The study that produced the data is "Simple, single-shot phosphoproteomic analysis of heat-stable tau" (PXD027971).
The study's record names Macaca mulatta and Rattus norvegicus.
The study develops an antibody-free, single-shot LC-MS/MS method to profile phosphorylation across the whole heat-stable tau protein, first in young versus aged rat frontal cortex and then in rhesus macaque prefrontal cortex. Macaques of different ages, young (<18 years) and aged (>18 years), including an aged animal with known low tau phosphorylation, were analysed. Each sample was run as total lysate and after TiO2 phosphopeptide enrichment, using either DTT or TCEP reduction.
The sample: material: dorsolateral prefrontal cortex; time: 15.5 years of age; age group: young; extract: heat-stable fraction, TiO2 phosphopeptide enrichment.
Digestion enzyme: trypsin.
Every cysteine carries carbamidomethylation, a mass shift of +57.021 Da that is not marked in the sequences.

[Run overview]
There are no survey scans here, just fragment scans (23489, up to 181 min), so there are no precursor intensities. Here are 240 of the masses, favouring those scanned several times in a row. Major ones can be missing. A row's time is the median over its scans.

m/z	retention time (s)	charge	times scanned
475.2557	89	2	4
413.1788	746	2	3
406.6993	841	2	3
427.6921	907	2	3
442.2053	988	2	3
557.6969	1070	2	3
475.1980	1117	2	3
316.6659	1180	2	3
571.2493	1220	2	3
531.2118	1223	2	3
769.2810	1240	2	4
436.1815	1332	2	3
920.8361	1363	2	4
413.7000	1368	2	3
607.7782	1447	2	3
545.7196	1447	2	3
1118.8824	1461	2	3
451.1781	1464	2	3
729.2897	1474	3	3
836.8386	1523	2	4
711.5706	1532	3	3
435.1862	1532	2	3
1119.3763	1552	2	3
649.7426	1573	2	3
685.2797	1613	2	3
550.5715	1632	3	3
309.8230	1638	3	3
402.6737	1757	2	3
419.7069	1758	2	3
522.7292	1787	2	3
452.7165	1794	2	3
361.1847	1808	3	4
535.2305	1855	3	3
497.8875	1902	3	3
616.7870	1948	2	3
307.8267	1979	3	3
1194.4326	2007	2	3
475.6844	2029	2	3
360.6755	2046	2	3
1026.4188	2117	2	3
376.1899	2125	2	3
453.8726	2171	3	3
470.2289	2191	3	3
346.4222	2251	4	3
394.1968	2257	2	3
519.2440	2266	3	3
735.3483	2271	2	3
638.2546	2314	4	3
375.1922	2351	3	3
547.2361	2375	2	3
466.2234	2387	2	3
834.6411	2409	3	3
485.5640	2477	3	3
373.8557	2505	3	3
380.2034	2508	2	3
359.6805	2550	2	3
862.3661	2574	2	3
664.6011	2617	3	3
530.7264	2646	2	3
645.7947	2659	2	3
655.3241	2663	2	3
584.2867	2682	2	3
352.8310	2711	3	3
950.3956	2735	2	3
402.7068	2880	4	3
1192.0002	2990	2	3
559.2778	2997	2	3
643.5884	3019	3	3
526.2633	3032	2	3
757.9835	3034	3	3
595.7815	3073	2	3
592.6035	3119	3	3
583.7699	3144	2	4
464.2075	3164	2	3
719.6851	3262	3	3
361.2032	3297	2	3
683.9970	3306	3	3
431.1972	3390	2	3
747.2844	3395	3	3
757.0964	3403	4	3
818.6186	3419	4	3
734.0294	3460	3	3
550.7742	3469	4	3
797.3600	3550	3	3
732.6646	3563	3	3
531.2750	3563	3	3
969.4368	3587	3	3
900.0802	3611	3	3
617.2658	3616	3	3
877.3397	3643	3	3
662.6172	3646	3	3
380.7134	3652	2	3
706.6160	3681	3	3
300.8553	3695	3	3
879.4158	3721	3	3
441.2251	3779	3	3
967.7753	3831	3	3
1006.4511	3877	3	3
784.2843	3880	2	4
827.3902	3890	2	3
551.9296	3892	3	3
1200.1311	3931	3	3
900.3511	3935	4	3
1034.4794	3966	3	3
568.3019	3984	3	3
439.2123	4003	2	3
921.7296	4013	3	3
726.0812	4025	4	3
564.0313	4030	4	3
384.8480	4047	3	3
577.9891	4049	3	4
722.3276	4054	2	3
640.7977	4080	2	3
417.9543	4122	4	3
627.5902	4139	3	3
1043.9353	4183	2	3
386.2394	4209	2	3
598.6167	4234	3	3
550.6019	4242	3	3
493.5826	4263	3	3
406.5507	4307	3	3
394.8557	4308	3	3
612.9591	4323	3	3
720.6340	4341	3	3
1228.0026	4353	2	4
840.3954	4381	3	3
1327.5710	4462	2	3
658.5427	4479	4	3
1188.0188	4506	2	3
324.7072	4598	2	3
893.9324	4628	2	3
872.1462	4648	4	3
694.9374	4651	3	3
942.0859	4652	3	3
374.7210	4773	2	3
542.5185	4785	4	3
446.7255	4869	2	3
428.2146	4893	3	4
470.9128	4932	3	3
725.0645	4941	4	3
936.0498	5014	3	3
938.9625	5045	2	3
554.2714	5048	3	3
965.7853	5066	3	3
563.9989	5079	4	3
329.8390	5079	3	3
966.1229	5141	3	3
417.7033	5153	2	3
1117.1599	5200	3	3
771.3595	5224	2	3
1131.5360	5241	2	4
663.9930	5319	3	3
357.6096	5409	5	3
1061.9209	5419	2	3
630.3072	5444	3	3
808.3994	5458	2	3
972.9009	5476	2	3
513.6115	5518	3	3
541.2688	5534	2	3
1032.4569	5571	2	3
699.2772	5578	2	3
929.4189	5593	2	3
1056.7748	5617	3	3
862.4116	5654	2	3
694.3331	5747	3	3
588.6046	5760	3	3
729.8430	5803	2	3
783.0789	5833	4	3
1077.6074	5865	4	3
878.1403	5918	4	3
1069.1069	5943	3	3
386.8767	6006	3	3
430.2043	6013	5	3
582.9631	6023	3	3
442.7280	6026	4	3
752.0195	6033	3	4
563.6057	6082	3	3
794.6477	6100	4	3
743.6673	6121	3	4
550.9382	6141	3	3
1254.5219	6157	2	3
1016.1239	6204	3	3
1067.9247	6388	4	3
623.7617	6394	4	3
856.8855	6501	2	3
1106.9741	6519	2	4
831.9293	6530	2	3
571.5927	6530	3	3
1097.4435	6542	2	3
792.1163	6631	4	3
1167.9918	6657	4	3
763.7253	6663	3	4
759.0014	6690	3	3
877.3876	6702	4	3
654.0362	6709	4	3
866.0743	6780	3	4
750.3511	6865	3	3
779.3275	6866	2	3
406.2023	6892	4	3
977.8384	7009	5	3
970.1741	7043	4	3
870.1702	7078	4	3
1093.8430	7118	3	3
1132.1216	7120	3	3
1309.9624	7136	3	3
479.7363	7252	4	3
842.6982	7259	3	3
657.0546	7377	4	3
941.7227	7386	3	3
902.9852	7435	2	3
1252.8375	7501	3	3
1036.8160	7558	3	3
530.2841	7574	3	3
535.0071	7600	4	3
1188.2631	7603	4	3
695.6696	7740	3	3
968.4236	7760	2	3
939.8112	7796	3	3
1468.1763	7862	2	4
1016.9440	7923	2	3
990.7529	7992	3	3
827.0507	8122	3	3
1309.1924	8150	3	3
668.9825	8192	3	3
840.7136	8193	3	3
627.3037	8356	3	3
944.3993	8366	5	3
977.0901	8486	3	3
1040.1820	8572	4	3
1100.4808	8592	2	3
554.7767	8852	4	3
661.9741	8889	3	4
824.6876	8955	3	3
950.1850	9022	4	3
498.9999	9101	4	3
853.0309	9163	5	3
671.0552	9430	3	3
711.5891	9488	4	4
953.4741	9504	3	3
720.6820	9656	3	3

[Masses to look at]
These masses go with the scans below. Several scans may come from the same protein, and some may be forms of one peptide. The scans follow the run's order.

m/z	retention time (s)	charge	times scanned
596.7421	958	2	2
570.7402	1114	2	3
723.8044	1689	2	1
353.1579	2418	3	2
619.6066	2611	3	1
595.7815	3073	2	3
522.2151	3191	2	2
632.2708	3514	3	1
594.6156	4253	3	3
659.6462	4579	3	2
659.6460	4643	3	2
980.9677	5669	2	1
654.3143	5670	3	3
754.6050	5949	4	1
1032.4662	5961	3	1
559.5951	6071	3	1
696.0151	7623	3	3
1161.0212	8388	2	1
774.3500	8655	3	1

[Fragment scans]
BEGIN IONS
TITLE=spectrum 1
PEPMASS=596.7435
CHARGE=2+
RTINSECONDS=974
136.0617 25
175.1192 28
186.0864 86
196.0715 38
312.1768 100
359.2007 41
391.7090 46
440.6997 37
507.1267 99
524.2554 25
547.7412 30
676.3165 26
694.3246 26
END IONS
Peak annotations:
| m/z | ion |
|---|---|
| 175.1192 | y_1 |
| 312.1768 | y_2 |
| 524.2554 | y_4 |
| 186.0864 | b_2 |
| 694.3246 | y_6-H3PO4 |
Proposed peptides:
  GQSQTS[Phospho]PDHR | 75%
  GQSQT[Phospho]SPDHR | 20%
The peaks do not settle the modification site.

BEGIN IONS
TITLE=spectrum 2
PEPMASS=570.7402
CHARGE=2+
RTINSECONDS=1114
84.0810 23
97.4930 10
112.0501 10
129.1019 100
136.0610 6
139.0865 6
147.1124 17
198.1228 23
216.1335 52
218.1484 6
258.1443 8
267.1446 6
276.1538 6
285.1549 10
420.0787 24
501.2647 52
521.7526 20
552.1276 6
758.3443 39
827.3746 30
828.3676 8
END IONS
Peak annotations:
| m/z | ion |
|---|---|
| 147.1124 | y_1 |
| 276.1538 | y_2 |
| 501.2647 | y_4 |
| 758.3443 | y_6 |
| 216.1335 | b_2 |
| 129.1019 | y_1-H2O |
| 258.1443 | y_2-H2O |
| 827.3746 | y_7-H3PO4 |
| 198.1228 | b_2-H2O |
| 285.1549 | b_3-H3PO4 |
| 521.7526 | prec-H3PO4++ |
| 84.0810 | immonium K-NH3 |
Proposed peptides:
  SKS[Phospho]PCPQEK | 98%

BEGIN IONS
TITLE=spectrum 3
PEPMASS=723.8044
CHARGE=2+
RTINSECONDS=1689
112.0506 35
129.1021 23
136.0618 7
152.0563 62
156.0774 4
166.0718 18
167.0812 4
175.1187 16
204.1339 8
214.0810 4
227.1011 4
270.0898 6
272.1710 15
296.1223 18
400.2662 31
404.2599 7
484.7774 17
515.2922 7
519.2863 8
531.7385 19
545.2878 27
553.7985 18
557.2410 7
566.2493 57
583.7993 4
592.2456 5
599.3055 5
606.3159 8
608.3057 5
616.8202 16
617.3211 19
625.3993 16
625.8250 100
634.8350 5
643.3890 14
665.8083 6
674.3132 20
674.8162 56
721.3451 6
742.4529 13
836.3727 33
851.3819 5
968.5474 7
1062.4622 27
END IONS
Peak annotations:
| m/z | ion |
|---|---|
| 175.1187 | y_1 |
| 272.1710 | y_2 |
| 400.2662 | y_3 |
| 515.2922 | y_4 |
| 643.3890 | y_5 |
| 742.4529 | y_6 |
| 968.5474 | y_8 |
| 484.7774 | y_8++ |
| 519.2863 | y_9-H3PO4++ |
| 214.0810 | b_3-H3PO4 |
| 674.8162 | prec-H3PO4++ |
Proposed peptides:
  SGS[Phospho]S[Phospho]PEVKDKPR | 65%
  S[Phospho]GSS[Phospho]PEVKDKPR | 30%
The peaks do not settle the modification site.

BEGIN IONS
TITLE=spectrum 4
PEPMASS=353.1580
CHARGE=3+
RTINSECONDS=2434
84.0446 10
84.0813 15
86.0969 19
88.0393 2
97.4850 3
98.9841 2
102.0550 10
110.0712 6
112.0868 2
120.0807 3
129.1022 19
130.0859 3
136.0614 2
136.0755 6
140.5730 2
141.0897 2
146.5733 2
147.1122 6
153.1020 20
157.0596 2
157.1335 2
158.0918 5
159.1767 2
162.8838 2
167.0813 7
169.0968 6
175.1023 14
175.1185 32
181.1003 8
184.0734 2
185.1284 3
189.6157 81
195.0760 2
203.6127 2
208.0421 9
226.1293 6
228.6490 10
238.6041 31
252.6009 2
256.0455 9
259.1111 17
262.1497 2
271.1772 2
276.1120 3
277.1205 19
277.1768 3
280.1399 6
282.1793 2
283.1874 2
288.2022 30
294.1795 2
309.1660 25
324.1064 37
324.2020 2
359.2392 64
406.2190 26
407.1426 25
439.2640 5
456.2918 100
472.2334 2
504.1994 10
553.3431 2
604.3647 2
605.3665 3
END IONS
Peak annotations:
| m/z | ion |
|---|---|
| 175.1185 | y_1 |
| 288.2022 | y_2 |
| 359.2392 | y_3 |
| 456.2918 | y_4 |
| 228.6490 | y_4++ |
| 553.3431 | y_5 |
| 277.1768 | y_5++ |
| 324.1064 | b_2 |
| 158.0918 | y_1-NH3 |
| 271.1772 | y_2-NH3 |
| 439.2640 | y_4-NH3 |
| 226.1293 | b_2-H3PO4 |
| 407.1426 | b_3-H3PO4 |
| 504.1994 | b_4-H3PO4 |
| 252.6009 | b_4-H3PO4++ |
| 157.1335 | int(AI-CO) |
| 169.0968 | int(PA) |
| 185.1284 | int(AI) |
| 282.1793 | int(PAI) |
| 86.0969 | immonium L/I |
| 112.0868 | immonium R-NH3 |
Proposed peptides:
  S[Phospho]RT[Phospho]PPAIR | 99%

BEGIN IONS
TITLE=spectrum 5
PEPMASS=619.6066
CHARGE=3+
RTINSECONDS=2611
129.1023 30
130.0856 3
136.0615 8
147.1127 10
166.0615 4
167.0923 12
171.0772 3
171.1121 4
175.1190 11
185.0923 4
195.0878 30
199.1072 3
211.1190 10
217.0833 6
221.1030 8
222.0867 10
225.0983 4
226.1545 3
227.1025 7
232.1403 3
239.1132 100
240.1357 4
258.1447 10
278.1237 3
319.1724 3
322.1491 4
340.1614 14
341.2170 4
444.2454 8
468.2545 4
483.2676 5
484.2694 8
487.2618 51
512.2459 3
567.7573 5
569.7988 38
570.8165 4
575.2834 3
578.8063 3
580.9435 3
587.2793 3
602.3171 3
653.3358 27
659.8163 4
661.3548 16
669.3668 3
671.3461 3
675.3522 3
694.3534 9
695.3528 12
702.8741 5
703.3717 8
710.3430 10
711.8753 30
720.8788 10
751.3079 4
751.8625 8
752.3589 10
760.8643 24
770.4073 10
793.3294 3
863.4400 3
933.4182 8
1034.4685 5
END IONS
Peak annotations:
| m/z | ion |
|---|---|
| 175.1190 | y_1 |
| 232.1403 | y_2 |
| 319.1724 | y_3 |
| 487.2618 | y_5 |
| 751.3079 | y_7 |
| 239.1132 | b_2 |
| 340.1614 | b_3 |
| 512.2459 | b_5 |
| 653.3358 | y_7-H3PO4 |
| 567.7573 | y_11-H3PO4++ |
| 659.8163 | y_13-H3PO4++ |
| 710.3430 | y_14-H3PO4++ |
| 760.8643 | y_15-H3PO4++ |
| 221.1030 | b_2-H2O |
| 322.1491 | b_3-H2O |
| 211.1190 | a_2 |
Proposed peptides:
  THTTALTGRS[Phospho]PS[Phospho]PASGR | 90%
  THTTALT[Phospho]GRSPS[Phospho]PASGR | 5%
The peaks do not settle the modification site.

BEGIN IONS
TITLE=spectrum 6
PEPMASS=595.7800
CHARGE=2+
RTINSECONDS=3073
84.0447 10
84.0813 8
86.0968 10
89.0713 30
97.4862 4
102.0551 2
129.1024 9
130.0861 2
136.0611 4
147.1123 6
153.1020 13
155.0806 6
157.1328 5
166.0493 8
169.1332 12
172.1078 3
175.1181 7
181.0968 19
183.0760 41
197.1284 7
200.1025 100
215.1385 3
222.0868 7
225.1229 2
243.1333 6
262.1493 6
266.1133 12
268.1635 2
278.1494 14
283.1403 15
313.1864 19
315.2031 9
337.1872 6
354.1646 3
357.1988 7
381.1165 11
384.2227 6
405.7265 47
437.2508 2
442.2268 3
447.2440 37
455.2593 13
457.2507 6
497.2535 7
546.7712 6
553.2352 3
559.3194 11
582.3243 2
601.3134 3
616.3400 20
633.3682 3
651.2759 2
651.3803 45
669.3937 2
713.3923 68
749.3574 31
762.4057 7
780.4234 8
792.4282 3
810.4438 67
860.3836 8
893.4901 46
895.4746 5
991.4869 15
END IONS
Peak annotations:
| m/z | ion |
|---|---|
| 175.1181 | y_1 |
| 262.1493 | y_2 |
| 559.3194 | y_5 |
| 616.3400 | y_6 |
| 713.3923 | y_7 |
| 357.1988 | y_7++ |
| 810.4438 | y_8 |
| 405.7265 | y_8++ |
| 200.1025 | b_2 |
| 381.1165 | b_3 |
| 792.4282 | y_8-H2O |
| 893.4901 | y_9-H3PO4 |
| 447.2440 | y_9-H3PO4++ |
| 183.0760 | b_2-NH3 |
| 283.1403 | b_3-H3PO4 |
| 172.1078 | a_2 |
| 155.0806 | int(PG) |
| 84.0447 | immonium Q-NH3 |
| 86.0968 | immonium L/I |
Proposed peptides:
  AQT[Phospho]PPGPSLSR | 99%

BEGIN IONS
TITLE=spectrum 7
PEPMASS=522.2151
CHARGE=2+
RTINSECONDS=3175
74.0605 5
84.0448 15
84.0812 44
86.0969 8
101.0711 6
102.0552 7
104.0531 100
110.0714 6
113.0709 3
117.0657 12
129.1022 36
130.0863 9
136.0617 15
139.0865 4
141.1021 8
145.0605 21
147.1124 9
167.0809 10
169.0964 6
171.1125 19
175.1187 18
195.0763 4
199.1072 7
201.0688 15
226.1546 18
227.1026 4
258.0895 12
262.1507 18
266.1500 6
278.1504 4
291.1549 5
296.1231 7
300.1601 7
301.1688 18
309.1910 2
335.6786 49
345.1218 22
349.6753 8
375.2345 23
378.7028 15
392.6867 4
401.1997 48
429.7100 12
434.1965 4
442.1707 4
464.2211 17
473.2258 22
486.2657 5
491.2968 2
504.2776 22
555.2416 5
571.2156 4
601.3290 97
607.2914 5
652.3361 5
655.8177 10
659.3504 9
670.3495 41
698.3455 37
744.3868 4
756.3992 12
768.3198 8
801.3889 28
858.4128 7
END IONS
Peak annotations:
| m/z | ion |
|---|---|
| 175.1187 | y_1 |
| 262.1507 | y_2 |
| 375.2345 | y_3 |
| 504.2776 | y_4 |
| 601.3290 | y_5 |
| 301.1688 | y_5++ |
| 145.0605 | b_2 |
| 486.2657 | y_4-H2O |
| 670.3495 | y_6-H3PO4 |
| 335.6786 | y_6-H3PO4++ |
| 801.3889 | y_7-H3PO4 |
| 401.1997 | y_7-H3PO4++ |
| 858.4128 | y_8-H3PO4 |
| 429.7100 | y_8-H3PO4++ |
| 258.0895 | b_3-H2O |
| 345.1218 | b_4-H3PO4 |
| 442.1707 | b_5-H3PO4 |
| 571.2156 | b_6-H3PO4 |
| 117.0657 | a_2 |
| 473.2258 | prec-H3PO4++ |
| 199.1072 | int(PE-CO) |
| 227.1026 | int(PE) |
| 84.0448 | immonium E-H2O |
| 86.0969 | immonium L/I |
| 102.0552 | immonium E |
| 104.0531 | immonium M |
Proposed peptides:
  SGMS[Phospho]PELSR | 99%

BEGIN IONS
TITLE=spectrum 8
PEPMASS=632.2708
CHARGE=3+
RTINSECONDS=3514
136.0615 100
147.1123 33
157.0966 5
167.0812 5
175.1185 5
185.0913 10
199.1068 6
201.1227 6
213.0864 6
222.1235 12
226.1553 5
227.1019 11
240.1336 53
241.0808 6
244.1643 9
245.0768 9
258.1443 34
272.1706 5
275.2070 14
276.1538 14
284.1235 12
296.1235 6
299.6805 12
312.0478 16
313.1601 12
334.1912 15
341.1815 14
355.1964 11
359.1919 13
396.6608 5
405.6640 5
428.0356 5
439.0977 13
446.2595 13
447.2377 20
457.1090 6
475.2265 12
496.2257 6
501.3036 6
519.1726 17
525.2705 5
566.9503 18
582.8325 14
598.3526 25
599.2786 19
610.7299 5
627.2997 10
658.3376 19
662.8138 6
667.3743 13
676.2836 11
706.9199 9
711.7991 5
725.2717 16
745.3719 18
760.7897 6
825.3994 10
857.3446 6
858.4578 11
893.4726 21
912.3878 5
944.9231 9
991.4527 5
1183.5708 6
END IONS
Peak annotations:
| m/z | ion |
|---|---|
| 147.1123 | y_1 |
| 276.1538 | y_2 |
| 446.2595 | y_4 |
| 658.3376 | y_6 |
| 745.3719 | y_7 |
| 858.4578 | y_8 |
| 284.1235 | b_4++ |
| 519.1726 | b_8++ |
| 725.2717 | b_12++ |
| 760.7897 | b_13++ |
| 258.1443 | y_2-H2O |
| 313.1601 | b_3-H3PO4 |
| 405.6640 | b_7-H3PO4++ |
| 676.2836 | b_12-H3PO4++ |
| 711.7991 | b_13-H3PO4++ |
Proposed peptides:
  SS[Phospho]RRS[Phospho]SSELSPDAVEK | 15%
  SS[Phospho]RRSSS[Phospho]ELSPDAVEK | 15%
  SS[Phospho]RRSS[Phospho]SELSPDAVEK | 15%
  S[Phospho]SRRS[Phospho]SSELSPDAVEK | 15%
The peaks do not settle the modification site.

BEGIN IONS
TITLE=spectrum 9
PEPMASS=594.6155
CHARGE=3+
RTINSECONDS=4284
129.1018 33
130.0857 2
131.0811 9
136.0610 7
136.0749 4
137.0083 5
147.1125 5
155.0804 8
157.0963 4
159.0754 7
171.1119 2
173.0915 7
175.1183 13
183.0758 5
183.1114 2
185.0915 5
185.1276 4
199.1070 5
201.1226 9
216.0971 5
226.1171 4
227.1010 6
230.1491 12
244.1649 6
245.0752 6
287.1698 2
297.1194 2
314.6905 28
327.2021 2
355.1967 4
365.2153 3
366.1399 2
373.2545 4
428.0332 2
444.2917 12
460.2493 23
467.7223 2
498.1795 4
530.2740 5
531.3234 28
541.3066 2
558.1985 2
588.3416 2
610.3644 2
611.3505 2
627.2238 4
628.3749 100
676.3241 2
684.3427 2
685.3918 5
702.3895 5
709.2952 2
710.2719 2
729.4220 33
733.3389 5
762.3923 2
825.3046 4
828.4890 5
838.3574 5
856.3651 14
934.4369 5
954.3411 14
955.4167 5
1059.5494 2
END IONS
Peak annotations:
| m/z | ion |
|---|---|
| 175.1183 | y_1 |
| 373.2545 | y_3 |
| 444.2917 | y_4 |
| 531.3234 | y_5 |
| 628.3749 | y_6 |
| 314.6905 | y_6++ |
| 729.4220 | y_7 |
| 365.2153 | y_7++ |
| 828.4890 | y_8 |
| 230.1491 | b_2 |
| 710.2719 | b_6 |
| 825.3046 | b_7 |
| 954.3411 | b_8 |
| 610.3644 | y_6-H2O |
| 611.3505 | y_6-NH3 |
| 684.3427 | y_13-H3PO4++ |
| 199.1070 | b_4-NH3++ |
| 856.3651 | b_8-H3PO4 |
| 131.0811 | int(SA-CO) |
| 157.0963 | int(SP-CO) |
| 159.0754 | int(SA) |
| 171.1119 | int(AV) |
| 183.1114 | int(VT-H2O) |
| 185.0915 | int(SP) |
| 201.1226 | int(VT) |
| 245.0752 | int(DE) |
| 355.1967 | int(PSAV) |
Proposed peptides:
  TKSPT[Phospho]DDEVTPSAVVR | 55%
  TKS[Phospho]PTDDEVTPSAVVR | 40%
The peaks do not settle the modification site.

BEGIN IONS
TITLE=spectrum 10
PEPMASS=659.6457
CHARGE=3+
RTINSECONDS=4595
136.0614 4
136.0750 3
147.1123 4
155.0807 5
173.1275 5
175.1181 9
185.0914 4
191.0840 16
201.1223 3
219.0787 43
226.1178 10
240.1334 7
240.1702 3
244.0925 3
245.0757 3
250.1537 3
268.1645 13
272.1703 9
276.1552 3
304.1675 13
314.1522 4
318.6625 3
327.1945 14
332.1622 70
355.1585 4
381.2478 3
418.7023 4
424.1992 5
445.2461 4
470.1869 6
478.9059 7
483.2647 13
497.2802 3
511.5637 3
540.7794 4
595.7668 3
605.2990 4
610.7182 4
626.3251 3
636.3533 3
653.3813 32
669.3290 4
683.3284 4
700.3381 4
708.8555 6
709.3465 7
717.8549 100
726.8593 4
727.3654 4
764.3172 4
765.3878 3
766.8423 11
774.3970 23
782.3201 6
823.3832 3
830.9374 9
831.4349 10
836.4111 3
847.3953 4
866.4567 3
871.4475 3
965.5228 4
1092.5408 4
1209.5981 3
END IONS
Peak annotations:
| m/z | ion |
|---|---|
| 175.1181 | y_1 |
| 653.3813 | y_5 |
| 327.1945 | y_5++ |
| 766.8423 | y_13++ |
| 823.3832 | y_14++ |
| 219.0787 | b_2 |
| 332.1622 | b_3 |
| 445.2461 | b_4 |
| 636.3533 | y_5-NH3 |
| 965.5228 | y_9-H3PO4 |
| 483.2647 | y_9-H3PO4++ |
| 540.7794 | y_10-H3PO4++ |
| 1209.5981 | y_11-H3PO4 |
| 605.2990 | y_11-H3PO4++ |
| 669.3290 | y_12-H3PO4++ |
| 717.8549 | y_13-H3PO4++ |
| 774.3970 | y_14-H3PO4++ |
| 830.9374 | y_15-H3PO4++ |
| 866.4567 | y_16-H3PO4++ |
| 155.0807 | b_2-CH4SO |
| 268.1645 | b_3-CH4SO |
| 314.1522 | b_3-H2O |
| 381.2478 | b_4-CH4SO |
| 191.0840 | a_2 |
| 304.1675 | a_3 |
| 226.1178 | int(PQ) |
| 245.0757 | int(ED) |
| 355.1585 | int(PQE) |
| 470.1869 | int(PQED) |
| 831.4349 | y_15-H3PO4++ 13C |
Proposed peptides:
  M[Oxidation]ALLPQEDATAS[Phospho]PPRQR | 85%
  M[Oxidation]ALLPQEDAT[Phospho]ASPPRQR | 10%
The peaks do not settle the modification site.

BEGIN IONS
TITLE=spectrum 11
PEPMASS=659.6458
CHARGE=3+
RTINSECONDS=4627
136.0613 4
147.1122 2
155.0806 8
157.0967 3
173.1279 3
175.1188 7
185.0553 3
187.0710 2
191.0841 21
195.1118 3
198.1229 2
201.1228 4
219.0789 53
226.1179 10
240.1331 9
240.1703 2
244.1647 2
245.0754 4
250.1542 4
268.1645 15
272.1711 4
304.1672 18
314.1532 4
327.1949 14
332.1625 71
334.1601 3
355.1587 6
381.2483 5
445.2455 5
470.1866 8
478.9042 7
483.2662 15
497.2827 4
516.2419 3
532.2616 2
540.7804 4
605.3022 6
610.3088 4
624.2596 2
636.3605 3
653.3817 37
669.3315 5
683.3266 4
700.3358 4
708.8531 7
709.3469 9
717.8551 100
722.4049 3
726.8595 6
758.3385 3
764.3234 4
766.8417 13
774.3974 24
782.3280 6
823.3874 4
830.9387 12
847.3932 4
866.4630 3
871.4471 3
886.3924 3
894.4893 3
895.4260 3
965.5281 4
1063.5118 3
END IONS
The same precursor as scan 10. The peaks in common include scan 10's b_2, b_3, b_4, y_1, y_5, y_5++, y_13++ and y_14++.
Peak annotations:
| m/z | ion |
|---|---|
| 175.1188 | y_1 |
| 653.3817 | y_5 |
| 327.1949 | y_5++ |
| 1063.5118 | y_9 |
| 532.2616 | y_9++ |
| 766.8417 | y_13++ |
| 823.3874 | y_14++ |
| 219.0789 | b_2 |
| 332.1625 | b_3 |
| 445.2455 | b_4 |
| 636.3605 | y_5-NH3 |
| 722.4049 | y_6-H3PO4 |
| 894.4893 | y_8-H3PO4 |
| 965.5281 | y_9-H3PO4 |
| 483.2662 | y_9-H3PO4++ |
| 540.7804 | y_10-H3PO4++ |
| 605.3022 | y_11-H3PO4++ |
| 669.3315 | y_12-H3PO4++ |
| 717.8551 | y_13-H3PO4++ |
| 758.3385 | y_13-NH3++ |
| 774.3974 | y_14-H3PO4++ |
| 830.9387 | y_15-H3PO4++ |
| 866.4630 | y_16-H3PO4++ |
| 155.0806 | b_2-CH4SO |
| 268.1645 | b_3-CH4SO |
| 314.1532 | b_3-H2O |
| 381.2483 | b_4-CH4SO |
| 191.0841 | a_2 |
| 304.1672 | a_3 |
| 187.0710 | int(DA) |
| 195.1118 | int(PP) |
| 198.1229 | int(PQ-CO) |
| 226.1179 | int(PQ) |
| 245.0754 | int(ED) |
| 355.1587 | int(PQE) |
| 470.1866 | int(PQED) |
Proposed peptides:
  M[Oxidation]ALLPQEDATAS[Phospho]PPRQR | 90%
  M[Oxidation]ALLPQEDAT[Phospho]ASPPRQR | 5%
The peaks do not settle the modification site.

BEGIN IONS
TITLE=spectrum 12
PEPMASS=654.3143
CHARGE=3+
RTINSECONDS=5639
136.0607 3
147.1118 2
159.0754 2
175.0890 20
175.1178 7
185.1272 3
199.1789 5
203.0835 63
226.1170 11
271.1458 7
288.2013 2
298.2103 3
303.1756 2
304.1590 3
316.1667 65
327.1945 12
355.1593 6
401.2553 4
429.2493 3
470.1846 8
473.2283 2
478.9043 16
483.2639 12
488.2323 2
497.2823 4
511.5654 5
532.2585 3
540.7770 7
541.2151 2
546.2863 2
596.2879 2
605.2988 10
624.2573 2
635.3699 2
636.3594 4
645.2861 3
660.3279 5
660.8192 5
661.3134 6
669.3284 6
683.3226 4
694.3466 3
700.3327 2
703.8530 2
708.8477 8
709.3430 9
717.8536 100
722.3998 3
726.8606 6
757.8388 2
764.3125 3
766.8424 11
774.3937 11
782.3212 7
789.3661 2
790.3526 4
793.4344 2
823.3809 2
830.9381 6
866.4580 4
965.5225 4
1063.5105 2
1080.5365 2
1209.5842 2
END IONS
Relative to scan 10, the neutral mass is about 15.99 Da lighter. The peaks in common include that scan's y_1, y_5++, y_13++ and y_14++. Shifted by that mass: that scan's b_2 to 203.0835, b_3 to 316.1667, b_4 to 429.2493.
Peak annotations:
| m/z | ion |
|---|---|
| 175.1178 | y_1 |
| 303.1756 | y_2 |
| 327.1945 | y_5++ |
| 532.2585 | y_9++ |
| 766.8424 | y_13++ |
| 823.3809 | y_14++ |
| 203.0835 | b_2 |
| 316.1667 | b_3 |
| 429.2493 | b_4 |
| 722.3998 | y_6-H3PO4 |
| 793.4344 | y_7-H3PO4 |
| 965.5225 | y_9-H3PO4 |
| 483.2639 | y_9-H3PO4++ |
| 1080.5365 | y_10-H3PO4 |
| 540.7770 | y_10-H3PO4++ |
| 1209.5842 | y_11-H3PO4 |
| 605.2988 | y_11-H3PO4++ |
| 645.2861 | y_11-H2O++ |
| 669.3284 | y_12-H3PO4++ |
| 717.8536 | y_13-H3PO4++ |
| 757.8388 | y_13-H2O++ |
| 774.3937 | y_14-H3PO4++ |
| 830.9381 | y_15-H3PO4++ |
| 866.4580 | y_16-H3PO4++ |
| 175.0890 | a_2 |
| 401.2553 | a_4 |
| 185.1272 | int(AL) |
| 226.1170 | int(PQ) |
| 298.2103 | int(ALL) |
| 355.1593 | int(PQE) |
| 470.1846 | int(PQED) |
Proposed peptides:
  MALLPQEDATAS[Phospho]PPRQR | 95%

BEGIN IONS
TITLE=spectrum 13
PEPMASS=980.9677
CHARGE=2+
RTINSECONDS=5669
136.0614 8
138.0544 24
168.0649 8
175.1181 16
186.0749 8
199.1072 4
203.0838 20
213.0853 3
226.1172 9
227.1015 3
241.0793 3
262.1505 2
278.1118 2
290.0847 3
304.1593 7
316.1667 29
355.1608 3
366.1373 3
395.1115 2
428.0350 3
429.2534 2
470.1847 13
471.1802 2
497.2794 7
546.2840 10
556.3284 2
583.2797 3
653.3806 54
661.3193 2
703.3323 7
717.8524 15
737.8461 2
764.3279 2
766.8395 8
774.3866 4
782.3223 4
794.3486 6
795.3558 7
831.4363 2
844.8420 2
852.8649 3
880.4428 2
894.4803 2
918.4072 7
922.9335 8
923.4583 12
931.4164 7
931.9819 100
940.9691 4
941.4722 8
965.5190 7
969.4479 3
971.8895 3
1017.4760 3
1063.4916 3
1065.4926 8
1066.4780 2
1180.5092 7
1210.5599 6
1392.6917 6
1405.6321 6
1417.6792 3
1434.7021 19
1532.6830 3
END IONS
Same neutral mass as scan 12, in a different charge state. Recurring here: scan 12's b_2, b_3, b_4, y_1 and y_13++.
Peak annotations:
| m/z | ion |
|---|---|
| 175.1181 | y_1 |
| 556.3284 | y_4 |
| 653.3806 | y_5 |
| 1063.4916 | y_9 |
| 1532.6830 | y_13 |
| 766.8395 | y_13++ |
| 203.0838 | b_2 |
| 316.1667 | b_3 |
| 429.2534 | b_4 |
| 894.4803 | y_8-H3PO4 |
| 965.5190 | y_9-H3PO4 |
| 1434.7021 | y_13-H3PO4 |
| 717.8524 | y_13-H3PO4++ |
| 774.3866 | y_14-H3PO4++ |
| 1210.5599 | b_12-H3PO4 |
| 931.9819 | prec-H3PO4++ |
| 226.1172 | int(PQ) |
| 355.1608 | int(PQE) |
| 470.1847 | int(PQED) |
Proposed peptides:
  MALLPQEDATAS[Phospho]PPRQR | 95%

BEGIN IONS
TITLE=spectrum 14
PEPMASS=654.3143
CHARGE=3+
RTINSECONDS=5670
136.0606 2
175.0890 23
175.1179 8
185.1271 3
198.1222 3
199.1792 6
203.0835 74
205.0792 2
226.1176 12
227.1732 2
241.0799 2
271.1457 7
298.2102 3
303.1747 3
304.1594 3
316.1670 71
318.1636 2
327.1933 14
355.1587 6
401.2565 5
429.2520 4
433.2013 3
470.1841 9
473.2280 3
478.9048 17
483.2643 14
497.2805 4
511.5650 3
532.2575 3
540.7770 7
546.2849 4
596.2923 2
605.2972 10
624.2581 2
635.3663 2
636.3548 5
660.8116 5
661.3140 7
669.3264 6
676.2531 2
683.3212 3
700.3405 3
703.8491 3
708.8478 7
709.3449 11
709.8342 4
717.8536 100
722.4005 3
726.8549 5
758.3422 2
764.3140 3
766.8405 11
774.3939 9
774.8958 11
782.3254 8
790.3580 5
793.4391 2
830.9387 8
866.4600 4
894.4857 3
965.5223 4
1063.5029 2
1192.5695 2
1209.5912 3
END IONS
Same precursor as scan 12. Shared peaks include that scan's b_2, b_3, b_4, y_1, y_2, y_5++, y_9++ and y_13++.
Peak annotations:
| m/z | ion |
|---|---|
| 175.1179 | y_1 |
| 303.1747 | y_2 |
| 327.1933 | y_5++ |
| 1063.5029 | y_9 |
| 532.2575 | y_9++ |
| 766.8405 | y_13++ |
| 203.0835 | b_2 |
| 316.1670 | b_3 |
| 429.2520 | b_4 |
| 722.4005 | y_6-H3PO4 |
| 793.4391 | y_7-H3PO4 |
| 894.4857 | y_8-H3PO4 |
| 965.5223 | y_9-H3PO4 |
| 483.2643 | y_9-H3PO4++ |
| 540.7770 | y_10-H3PO4++ |
| 1209.5912 | y_11-H3PO4 |
| 605.2972 | y_11-H3PO4++ |
| 669.3264 | y_12-H3PO4++ |
| 717.8536 | y_13-H3PO4++ |
| 774.3939 | y_14-H3PO4++ |
| 830.9387 | y_15-H3PO4++ |
| 866.4600 | y_16-H3PO4++ |
| 636.3548 | b_6-H2O |
| 175.0890 | a_2 |
| 401.2565 | a_4 |
| 185.1271 | int(AL) |
| 198.1222 | int(PQ-CO) |
| 199.1792 | int(LL-CO) |
| 226.1176 | int(PQ) |
| 227.1732 | int(LL) |
| 298.2102 | int(ALL) |
| 355.1587 | int(PQE) |
| 470.1841 | int(PQED) |
| 774.8958 | y_14-H3PO4++ 13C |
Proposed peptides:
  MALLPQEDATAS[Phospho]PPRQR | 98%

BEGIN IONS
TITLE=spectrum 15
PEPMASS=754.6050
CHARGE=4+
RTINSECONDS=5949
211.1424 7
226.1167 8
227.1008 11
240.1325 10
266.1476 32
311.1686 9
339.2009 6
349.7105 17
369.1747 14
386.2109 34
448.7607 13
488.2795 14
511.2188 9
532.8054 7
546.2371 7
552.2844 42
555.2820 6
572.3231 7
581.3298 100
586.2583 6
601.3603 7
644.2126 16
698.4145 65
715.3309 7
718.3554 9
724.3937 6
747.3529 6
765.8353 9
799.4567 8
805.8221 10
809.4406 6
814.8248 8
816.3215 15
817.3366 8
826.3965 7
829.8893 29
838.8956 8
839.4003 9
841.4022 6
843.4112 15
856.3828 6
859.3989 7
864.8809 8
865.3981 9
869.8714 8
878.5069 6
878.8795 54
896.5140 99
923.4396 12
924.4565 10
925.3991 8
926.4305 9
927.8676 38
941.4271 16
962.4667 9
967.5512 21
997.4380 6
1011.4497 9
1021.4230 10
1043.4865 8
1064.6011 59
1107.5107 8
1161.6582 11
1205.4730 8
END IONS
Peak annotations:
| m/z | ion |
|---|---|
| 488.2795 | y_4 |
| 601.3603 | y_5 |
| 698.4145 | y_6 |
| 349.7105 | y_6++ |
| 799.4567 | y_7 |
| 896.5140 | y_8 |
| 448.7607 | y_8++ |
| 967.5512 | y_9 |
| 1064.6011 | y_10 |
| 532.8054 | y_10++ |
| 1161.6582 | y_11 |
| 581.3298 | y_11++ |
| 386.2109 | b_4 |
| 814.8248 | b_15++ |
| 927.8676 | b_17++ |
| 878.5069 | y_8-H2O |
| 572.3231 | y_11-H2O++ |
| 552.2844 | b_6-H3PO4 |
| 765.8353 | b_15-H3PO4++ |
| 805.8221 | b_15-H2O++ |
| 878.8795 | b_17-H3PO4++ |
| 1011.4497 | b_20-H3PO4++ |
| 211.1424 | int(PL) |
| 227.1008 | int(PE) |
| 266.1476 | int(PPA) |
Proposed peptides:
  SAARPS[Phospho]PS[Phospho]PERSSTGPEPPAPTPLLAER | 60%
  SAARPS[Phospho]PSPERSS[Phospho]TGPEPPAPTPLLAER | 10%
  SAARPS[Phospho]PSPERS[Phospho]STGPEPPAPTPLLAER | 10%
The peaks do not settle the modification site.

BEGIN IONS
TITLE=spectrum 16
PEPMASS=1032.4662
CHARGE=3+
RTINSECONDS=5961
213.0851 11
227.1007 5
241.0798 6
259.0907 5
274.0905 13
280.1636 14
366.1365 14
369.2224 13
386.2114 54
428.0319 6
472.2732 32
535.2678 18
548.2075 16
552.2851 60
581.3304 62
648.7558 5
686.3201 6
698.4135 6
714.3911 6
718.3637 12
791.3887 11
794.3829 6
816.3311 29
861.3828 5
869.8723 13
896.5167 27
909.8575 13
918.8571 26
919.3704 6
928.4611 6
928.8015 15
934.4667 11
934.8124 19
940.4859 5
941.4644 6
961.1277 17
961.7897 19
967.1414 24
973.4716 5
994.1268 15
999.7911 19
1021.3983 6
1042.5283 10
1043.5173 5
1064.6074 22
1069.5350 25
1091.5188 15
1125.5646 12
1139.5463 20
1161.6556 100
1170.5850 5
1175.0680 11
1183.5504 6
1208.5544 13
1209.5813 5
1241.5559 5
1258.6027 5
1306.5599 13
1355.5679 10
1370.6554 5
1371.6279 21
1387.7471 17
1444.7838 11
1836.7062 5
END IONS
Peak annotations:
| m/z | ion |
|---|---|
| 698.4135 | y_6 |
| 896.5167 | y_8 |
| 1064.6074 | y_10 |
| 1161.6556 | y_11 |
| 581.3304 | y_11++ |
| 1387.7471 | y_13 |
| 1444.7838 | y_14 |
| 1091.5188 | y_20++ |
| 1355.5679 | y_24++ |
| 386.2114 | b_4 |
| 648.7558 | b_11++ |
| 1042.5283 | y_20-H3PO4++ |
| 552.2851 | b_6-H3PO4 |
| 816.3311 | b_8-H3PO4 |
| 1836.7062 | b_17-H3PO4 |
| 918.8571 | b_17-H3PO4++ |
| 999.7911 | prec-H3PO4+++ |
| 227.1007 | int(PE) |
Proposed peptides:
  SAARPS[Phospho]PS[Phospho]PERS[Phospho]STGPEPPAPTPLLAER | 35%
  SAARPS[Phospho]PS[Phospho]PERSS[Phospho]TGPEPPAPTPLLAER | 30%
  SAARPS[Phospho]PS[Phospho]PERSST[Phospho]GPEPPAPTPLLAER | 25%
The peaks do not settle the modification site.

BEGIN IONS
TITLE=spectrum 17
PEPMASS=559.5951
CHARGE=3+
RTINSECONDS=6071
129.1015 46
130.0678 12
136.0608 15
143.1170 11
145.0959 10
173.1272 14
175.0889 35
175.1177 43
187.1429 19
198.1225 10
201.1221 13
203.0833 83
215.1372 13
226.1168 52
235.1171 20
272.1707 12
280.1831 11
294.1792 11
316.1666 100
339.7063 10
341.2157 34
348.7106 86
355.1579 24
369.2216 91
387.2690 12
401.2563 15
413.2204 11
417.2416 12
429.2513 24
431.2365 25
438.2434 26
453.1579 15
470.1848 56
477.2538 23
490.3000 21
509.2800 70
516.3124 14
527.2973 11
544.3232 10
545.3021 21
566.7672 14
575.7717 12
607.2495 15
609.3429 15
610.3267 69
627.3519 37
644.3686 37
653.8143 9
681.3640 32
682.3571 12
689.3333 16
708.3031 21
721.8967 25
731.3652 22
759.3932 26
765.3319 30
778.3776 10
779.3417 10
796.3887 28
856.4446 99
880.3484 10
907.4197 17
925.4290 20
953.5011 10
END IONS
Against scan 13, the neutral mass is about 284.16 Da lighter. Shared peaks include scan 13's b_2, b_3, b_4 and y_1. Shifted by that mass: that scan's y_4 to 272.1707 (y_2 here), y_5 to 369.2216 (y_3 here), y_9 to 779.3417 (y_7 here).
Peak annotations:
| m/z | ion |
|---|---|
| 175.1177 | y_1 |
| 272.1707 | y_2 |
| 369.2216 | y_3 |
| 607.2495 | y_5 |
| 708.3031 | y_6 |
| 779.3417 | y_7 |
| 203.0833 | b_2 |
| 316.1666 | b_3 |
| 429.2513 | b_4 |
| 438.2434 | y_4-H3PO4 |
| 509.2800 | y_5-H3PO4 |
| 610.3267 | y_6-H3PO4 |
| 681.3640 | y_7-H3PO4 |
| 796.3887 | y_8-H3PO4 |
| 925.4290 | y_9-H3PO4 |
| 575.7717 | y_11-H3PO4++ |
| 175.0889 | a_2 |
| 401.2563 | a_4 |
| 355.1579 | int(PQE) |
| 470.1848 | int(PQED) |
Proposed peptides:
  MALLPQEDATAS[Phospho]PPR | 99%

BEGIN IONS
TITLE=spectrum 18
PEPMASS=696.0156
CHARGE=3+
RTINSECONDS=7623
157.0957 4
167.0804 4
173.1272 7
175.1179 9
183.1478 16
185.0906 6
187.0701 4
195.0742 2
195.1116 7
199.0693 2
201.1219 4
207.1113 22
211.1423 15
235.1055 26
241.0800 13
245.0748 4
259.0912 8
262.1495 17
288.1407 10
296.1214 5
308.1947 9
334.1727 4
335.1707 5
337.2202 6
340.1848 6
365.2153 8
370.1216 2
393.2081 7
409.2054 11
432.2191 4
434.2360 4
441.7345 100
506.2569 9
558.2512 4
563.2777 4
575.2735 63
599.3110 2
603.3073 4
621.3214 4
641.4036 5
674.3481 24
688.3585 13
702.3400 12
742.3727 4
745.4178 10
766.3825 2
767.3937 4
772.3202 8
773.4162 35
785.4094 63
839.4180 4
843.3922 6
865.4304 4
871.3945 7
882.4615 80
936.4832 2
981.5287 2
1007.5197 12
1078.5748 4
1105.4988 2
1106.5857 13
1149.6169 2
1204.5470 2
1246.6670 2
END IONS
Peak annotations:
| m/z | ion |
|---|---|
| 175.1179 | y_1 |
| 262.1495 | y_2 |
| 575.2735 | y_5 |
| 288.1407 | y_5++ |
| 688.3585 | y_6 |
| 785.4094 | y_7 |
| 393.2081 | y_7++ |
| 882.4615 | y_8 |
| 441.7345 | y_8++ |
| 981.5287 | y_9 |
| 1149.6169 | y_11 |
| 1246.6670 | y_12 |
| 235.1055 | b_2 |
| 334.1727 | b_3 |
| 1204.5470 | b_11 |
| 558.2512 | y_5-NH3 |
| 767.3937 | y_7-H2O |
| 865.4304 | y_8-NH3 |
| 742.3727 | b_7-H3PO4 |
| 839.4180 | b_8-H3PO4 |
| 936.4832 | b_9-H3PO4 |
| 1007.5197 | b_10-H3PO4 |
| 1106.5857 | b_11-H3PO4 |
| 207.1113 | a_2 |
| 157.0957 | int(PS-CO) |
| 167.0804 | int(PS-H2O) |
| 183.1478 | int(PL-CO) |
| 185.0906 | int(PS) |
| 195.1116 | int(PP) |
| 211.1423 | int(PL) |
| 308.1947 | int(PPL) |
| 340.1848 | int(PLE) |
| 365.2153 | int(PPAV) |
| 621.3214 | int(PPLPSE) |
Proposed peptides:
  AYVPLES[Phospho]PPAVPPLPSESR | 99%

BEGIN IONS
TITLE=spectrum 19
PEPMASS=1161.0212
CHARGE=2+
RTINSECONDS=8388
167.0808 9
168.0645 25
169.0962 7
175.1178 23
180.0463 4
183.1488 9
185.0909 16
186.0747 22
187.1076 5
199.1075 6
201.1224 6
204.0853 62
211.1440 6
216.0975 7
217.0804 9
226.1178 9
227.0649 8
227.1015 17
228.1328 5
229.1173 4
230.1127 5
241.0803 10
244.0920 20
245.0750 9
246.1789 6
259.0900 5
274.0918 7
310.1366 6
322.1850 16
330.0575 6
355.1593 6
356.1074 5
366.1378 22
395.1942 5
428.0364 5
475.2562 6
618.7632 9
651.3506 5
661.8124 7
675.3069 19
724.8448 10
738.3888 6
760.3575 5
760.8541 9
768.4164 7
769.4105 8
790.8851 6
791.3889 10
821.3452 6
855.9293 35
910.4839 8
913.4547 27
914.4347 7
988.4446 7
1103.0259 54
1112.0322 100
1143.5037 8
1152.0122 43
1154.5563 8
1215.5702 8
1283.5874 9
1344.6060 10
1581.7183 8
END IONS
Peak annotations:
| m/z | ion |
|---|---|
| 175.1178 | y_1 |
| 322.1850 | y_2 |
| 651.3506 | y_5 |
| 738.3888 | y_6 |
| 1215.5702 | y_10 |
| 1344.6060 | y_11 |
| 855.9293 | y_14++ |
| 821.3452 | b_7 |
| 1112.0322 | prec-H3PO4++ |
| 1152.0122 | prec-H2O++ |
Proposed peptides:
  ELSNS[Phospho]PLRENSFESSLEFR | 75%
  ELS[Phospho]NSPLRENSFESSLEFR | 15%
The peaks do not settle the modification site.

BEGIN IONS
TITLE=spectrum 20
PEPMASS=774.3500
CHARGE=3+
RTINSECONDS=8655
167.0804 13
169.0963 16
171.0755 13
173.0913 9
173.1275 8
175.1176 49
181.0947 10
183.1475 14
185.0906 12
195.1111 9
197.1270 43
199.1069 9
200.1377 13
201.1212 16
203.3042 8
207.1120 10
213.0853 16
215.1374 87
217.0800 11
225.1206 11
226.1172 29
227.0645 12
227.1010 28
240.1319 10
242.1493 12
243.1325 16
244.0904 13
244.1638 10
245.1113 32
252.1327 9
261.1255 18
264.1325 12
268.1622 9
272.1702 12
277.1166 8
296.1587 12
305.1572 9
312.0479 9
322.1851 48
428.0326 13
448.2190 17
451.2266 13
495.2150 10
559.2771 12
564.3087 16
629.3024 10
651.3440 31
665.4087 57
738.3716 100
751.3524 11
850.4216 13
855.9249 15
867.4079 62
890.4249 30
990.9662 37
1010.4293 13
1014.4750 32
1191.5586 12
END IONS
Peak annotations:
| m/z | ion |
|---|---|
| 175.1176 | y_1 |
| 322.1851 | y_2 |
| 451.2266 | y_3 |
| 226.1172 | y_3++ |
| 564.3087 | y_4 |
| 651.3440 | y_5 |
| 738.3716 | y_6 |
| 867.4079 | y_7 |
| 1014.4750 | y_8 |
| 855.9249 | y_14++ |
| 243.1325 | b_2 |
| 305.1572 | y_2-NH3 |
| 890.4249 | y_15-H3PO4++ |
| 990.9662 | y_17-H3PO4++ |
| 225.1206 | b_2-H2O |
| 215.1374 | a_2 |
| 173.1275 | int(LS-CO) |
| 201.1212 | int(LS) |
| 217.0800 | int(ES) |
| 244.0904 | int(EN) |
| 277.1166 | int(FE) |
Proposed peptides:
  ELSNS[Phospho]PLRENSFESSLEFR | 98%

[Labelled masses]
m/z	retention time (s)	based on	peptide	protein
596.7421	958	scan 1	GQSQTS[Phospho]PDHR (site uncertain)	SRRM2
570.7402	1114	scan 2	SKS[Phospho]PCPQEK	SRRM2
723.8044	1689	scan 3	SGS[Phospho]S[Phospho]PEVKDKPR (site uncertain)	SRRM2
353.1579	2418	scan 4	S[Phospho]RT[Phospho]PPAIR	SRRM2
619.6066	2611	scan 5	THTTALTGRS[Phospho]PS[Phospho]PASGR (site uncertain)	SRRM2
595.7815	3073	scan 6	AQT[Phospho]PPGPSLSR	SRRM2
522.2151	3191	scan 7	SGMS[Phospho]PELSR	SRRM2
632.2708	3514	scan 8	SS[Phospho]RRS[Phospho]SSELSPDAVEK (only a guess)	SRRM2, if the peptide is right
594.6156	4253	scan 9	TKSPT[Phospho]DDEVTPSAVVR (site uncertain)	PLEKHA6
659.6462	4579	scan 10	M[Oxidation]ALLPQEDATAS[Phospho]PPRQR (site uncertain)	SRRM2
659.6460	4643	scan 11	M[Oxidation]ALLPQEDATAS[Phospho]PPRQR (site uncertain)	SRRM2
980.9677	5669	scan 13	MALLPQEDATAS[Phospho]PPRQR	SRRM2
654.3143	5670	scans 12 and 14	MALLPQEDATAS[Phospho]PPRQR	SRRM2
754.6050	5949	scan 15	SAARPS[Phospho]PS[Phospho]PERSSTGPEPPAPTPLLAER (uncertain)	SRRM2, if the peptide is right
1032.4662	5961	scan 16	SAARPS[Phospho]PS[Phospho]PERS[Phospho]STGPEPPAPTPLLAER (site uncertain)	SRRM2
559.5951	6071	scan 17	MALLPQEDATAS[Phospho]PPR	SRRM2
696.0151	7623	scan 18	AYVPLES[Phospho]PPAVPPLPSESR	PLEKHA6
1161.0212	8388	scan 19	ELSNS[Phospho]PLRENSFESSLEFR (site uncertain)	SRRM2
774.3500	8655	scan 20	ELSNS[Phospho]PLRENSFESSLEFR	SRRM2

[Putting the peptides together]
- Scans 1, 2, 3, 4, 5, 6, 7, 10, 11, 12, 13, 14, 16, 17, 19 and 20: 11 peptides of Serine/arginine repetitive matrix 2 (SRRM2, A0A1D5RIX1). These scans cover residues 286-302, 346-373, 1001-1020, 1059-1068, 1129-1137, 1168-1184, 1316-1334, 1598-1609 and 2020-2027 of its 2752 residues. Scans 8 and 15 may belong here too.
- Scans 9 and 18: 2 peptides of Pleckstrin homology domain containing A6 (PLEKHA6, A0A5F7ZHU8). These scans cover residues 863-881 and 952-967 of its 1225 residues.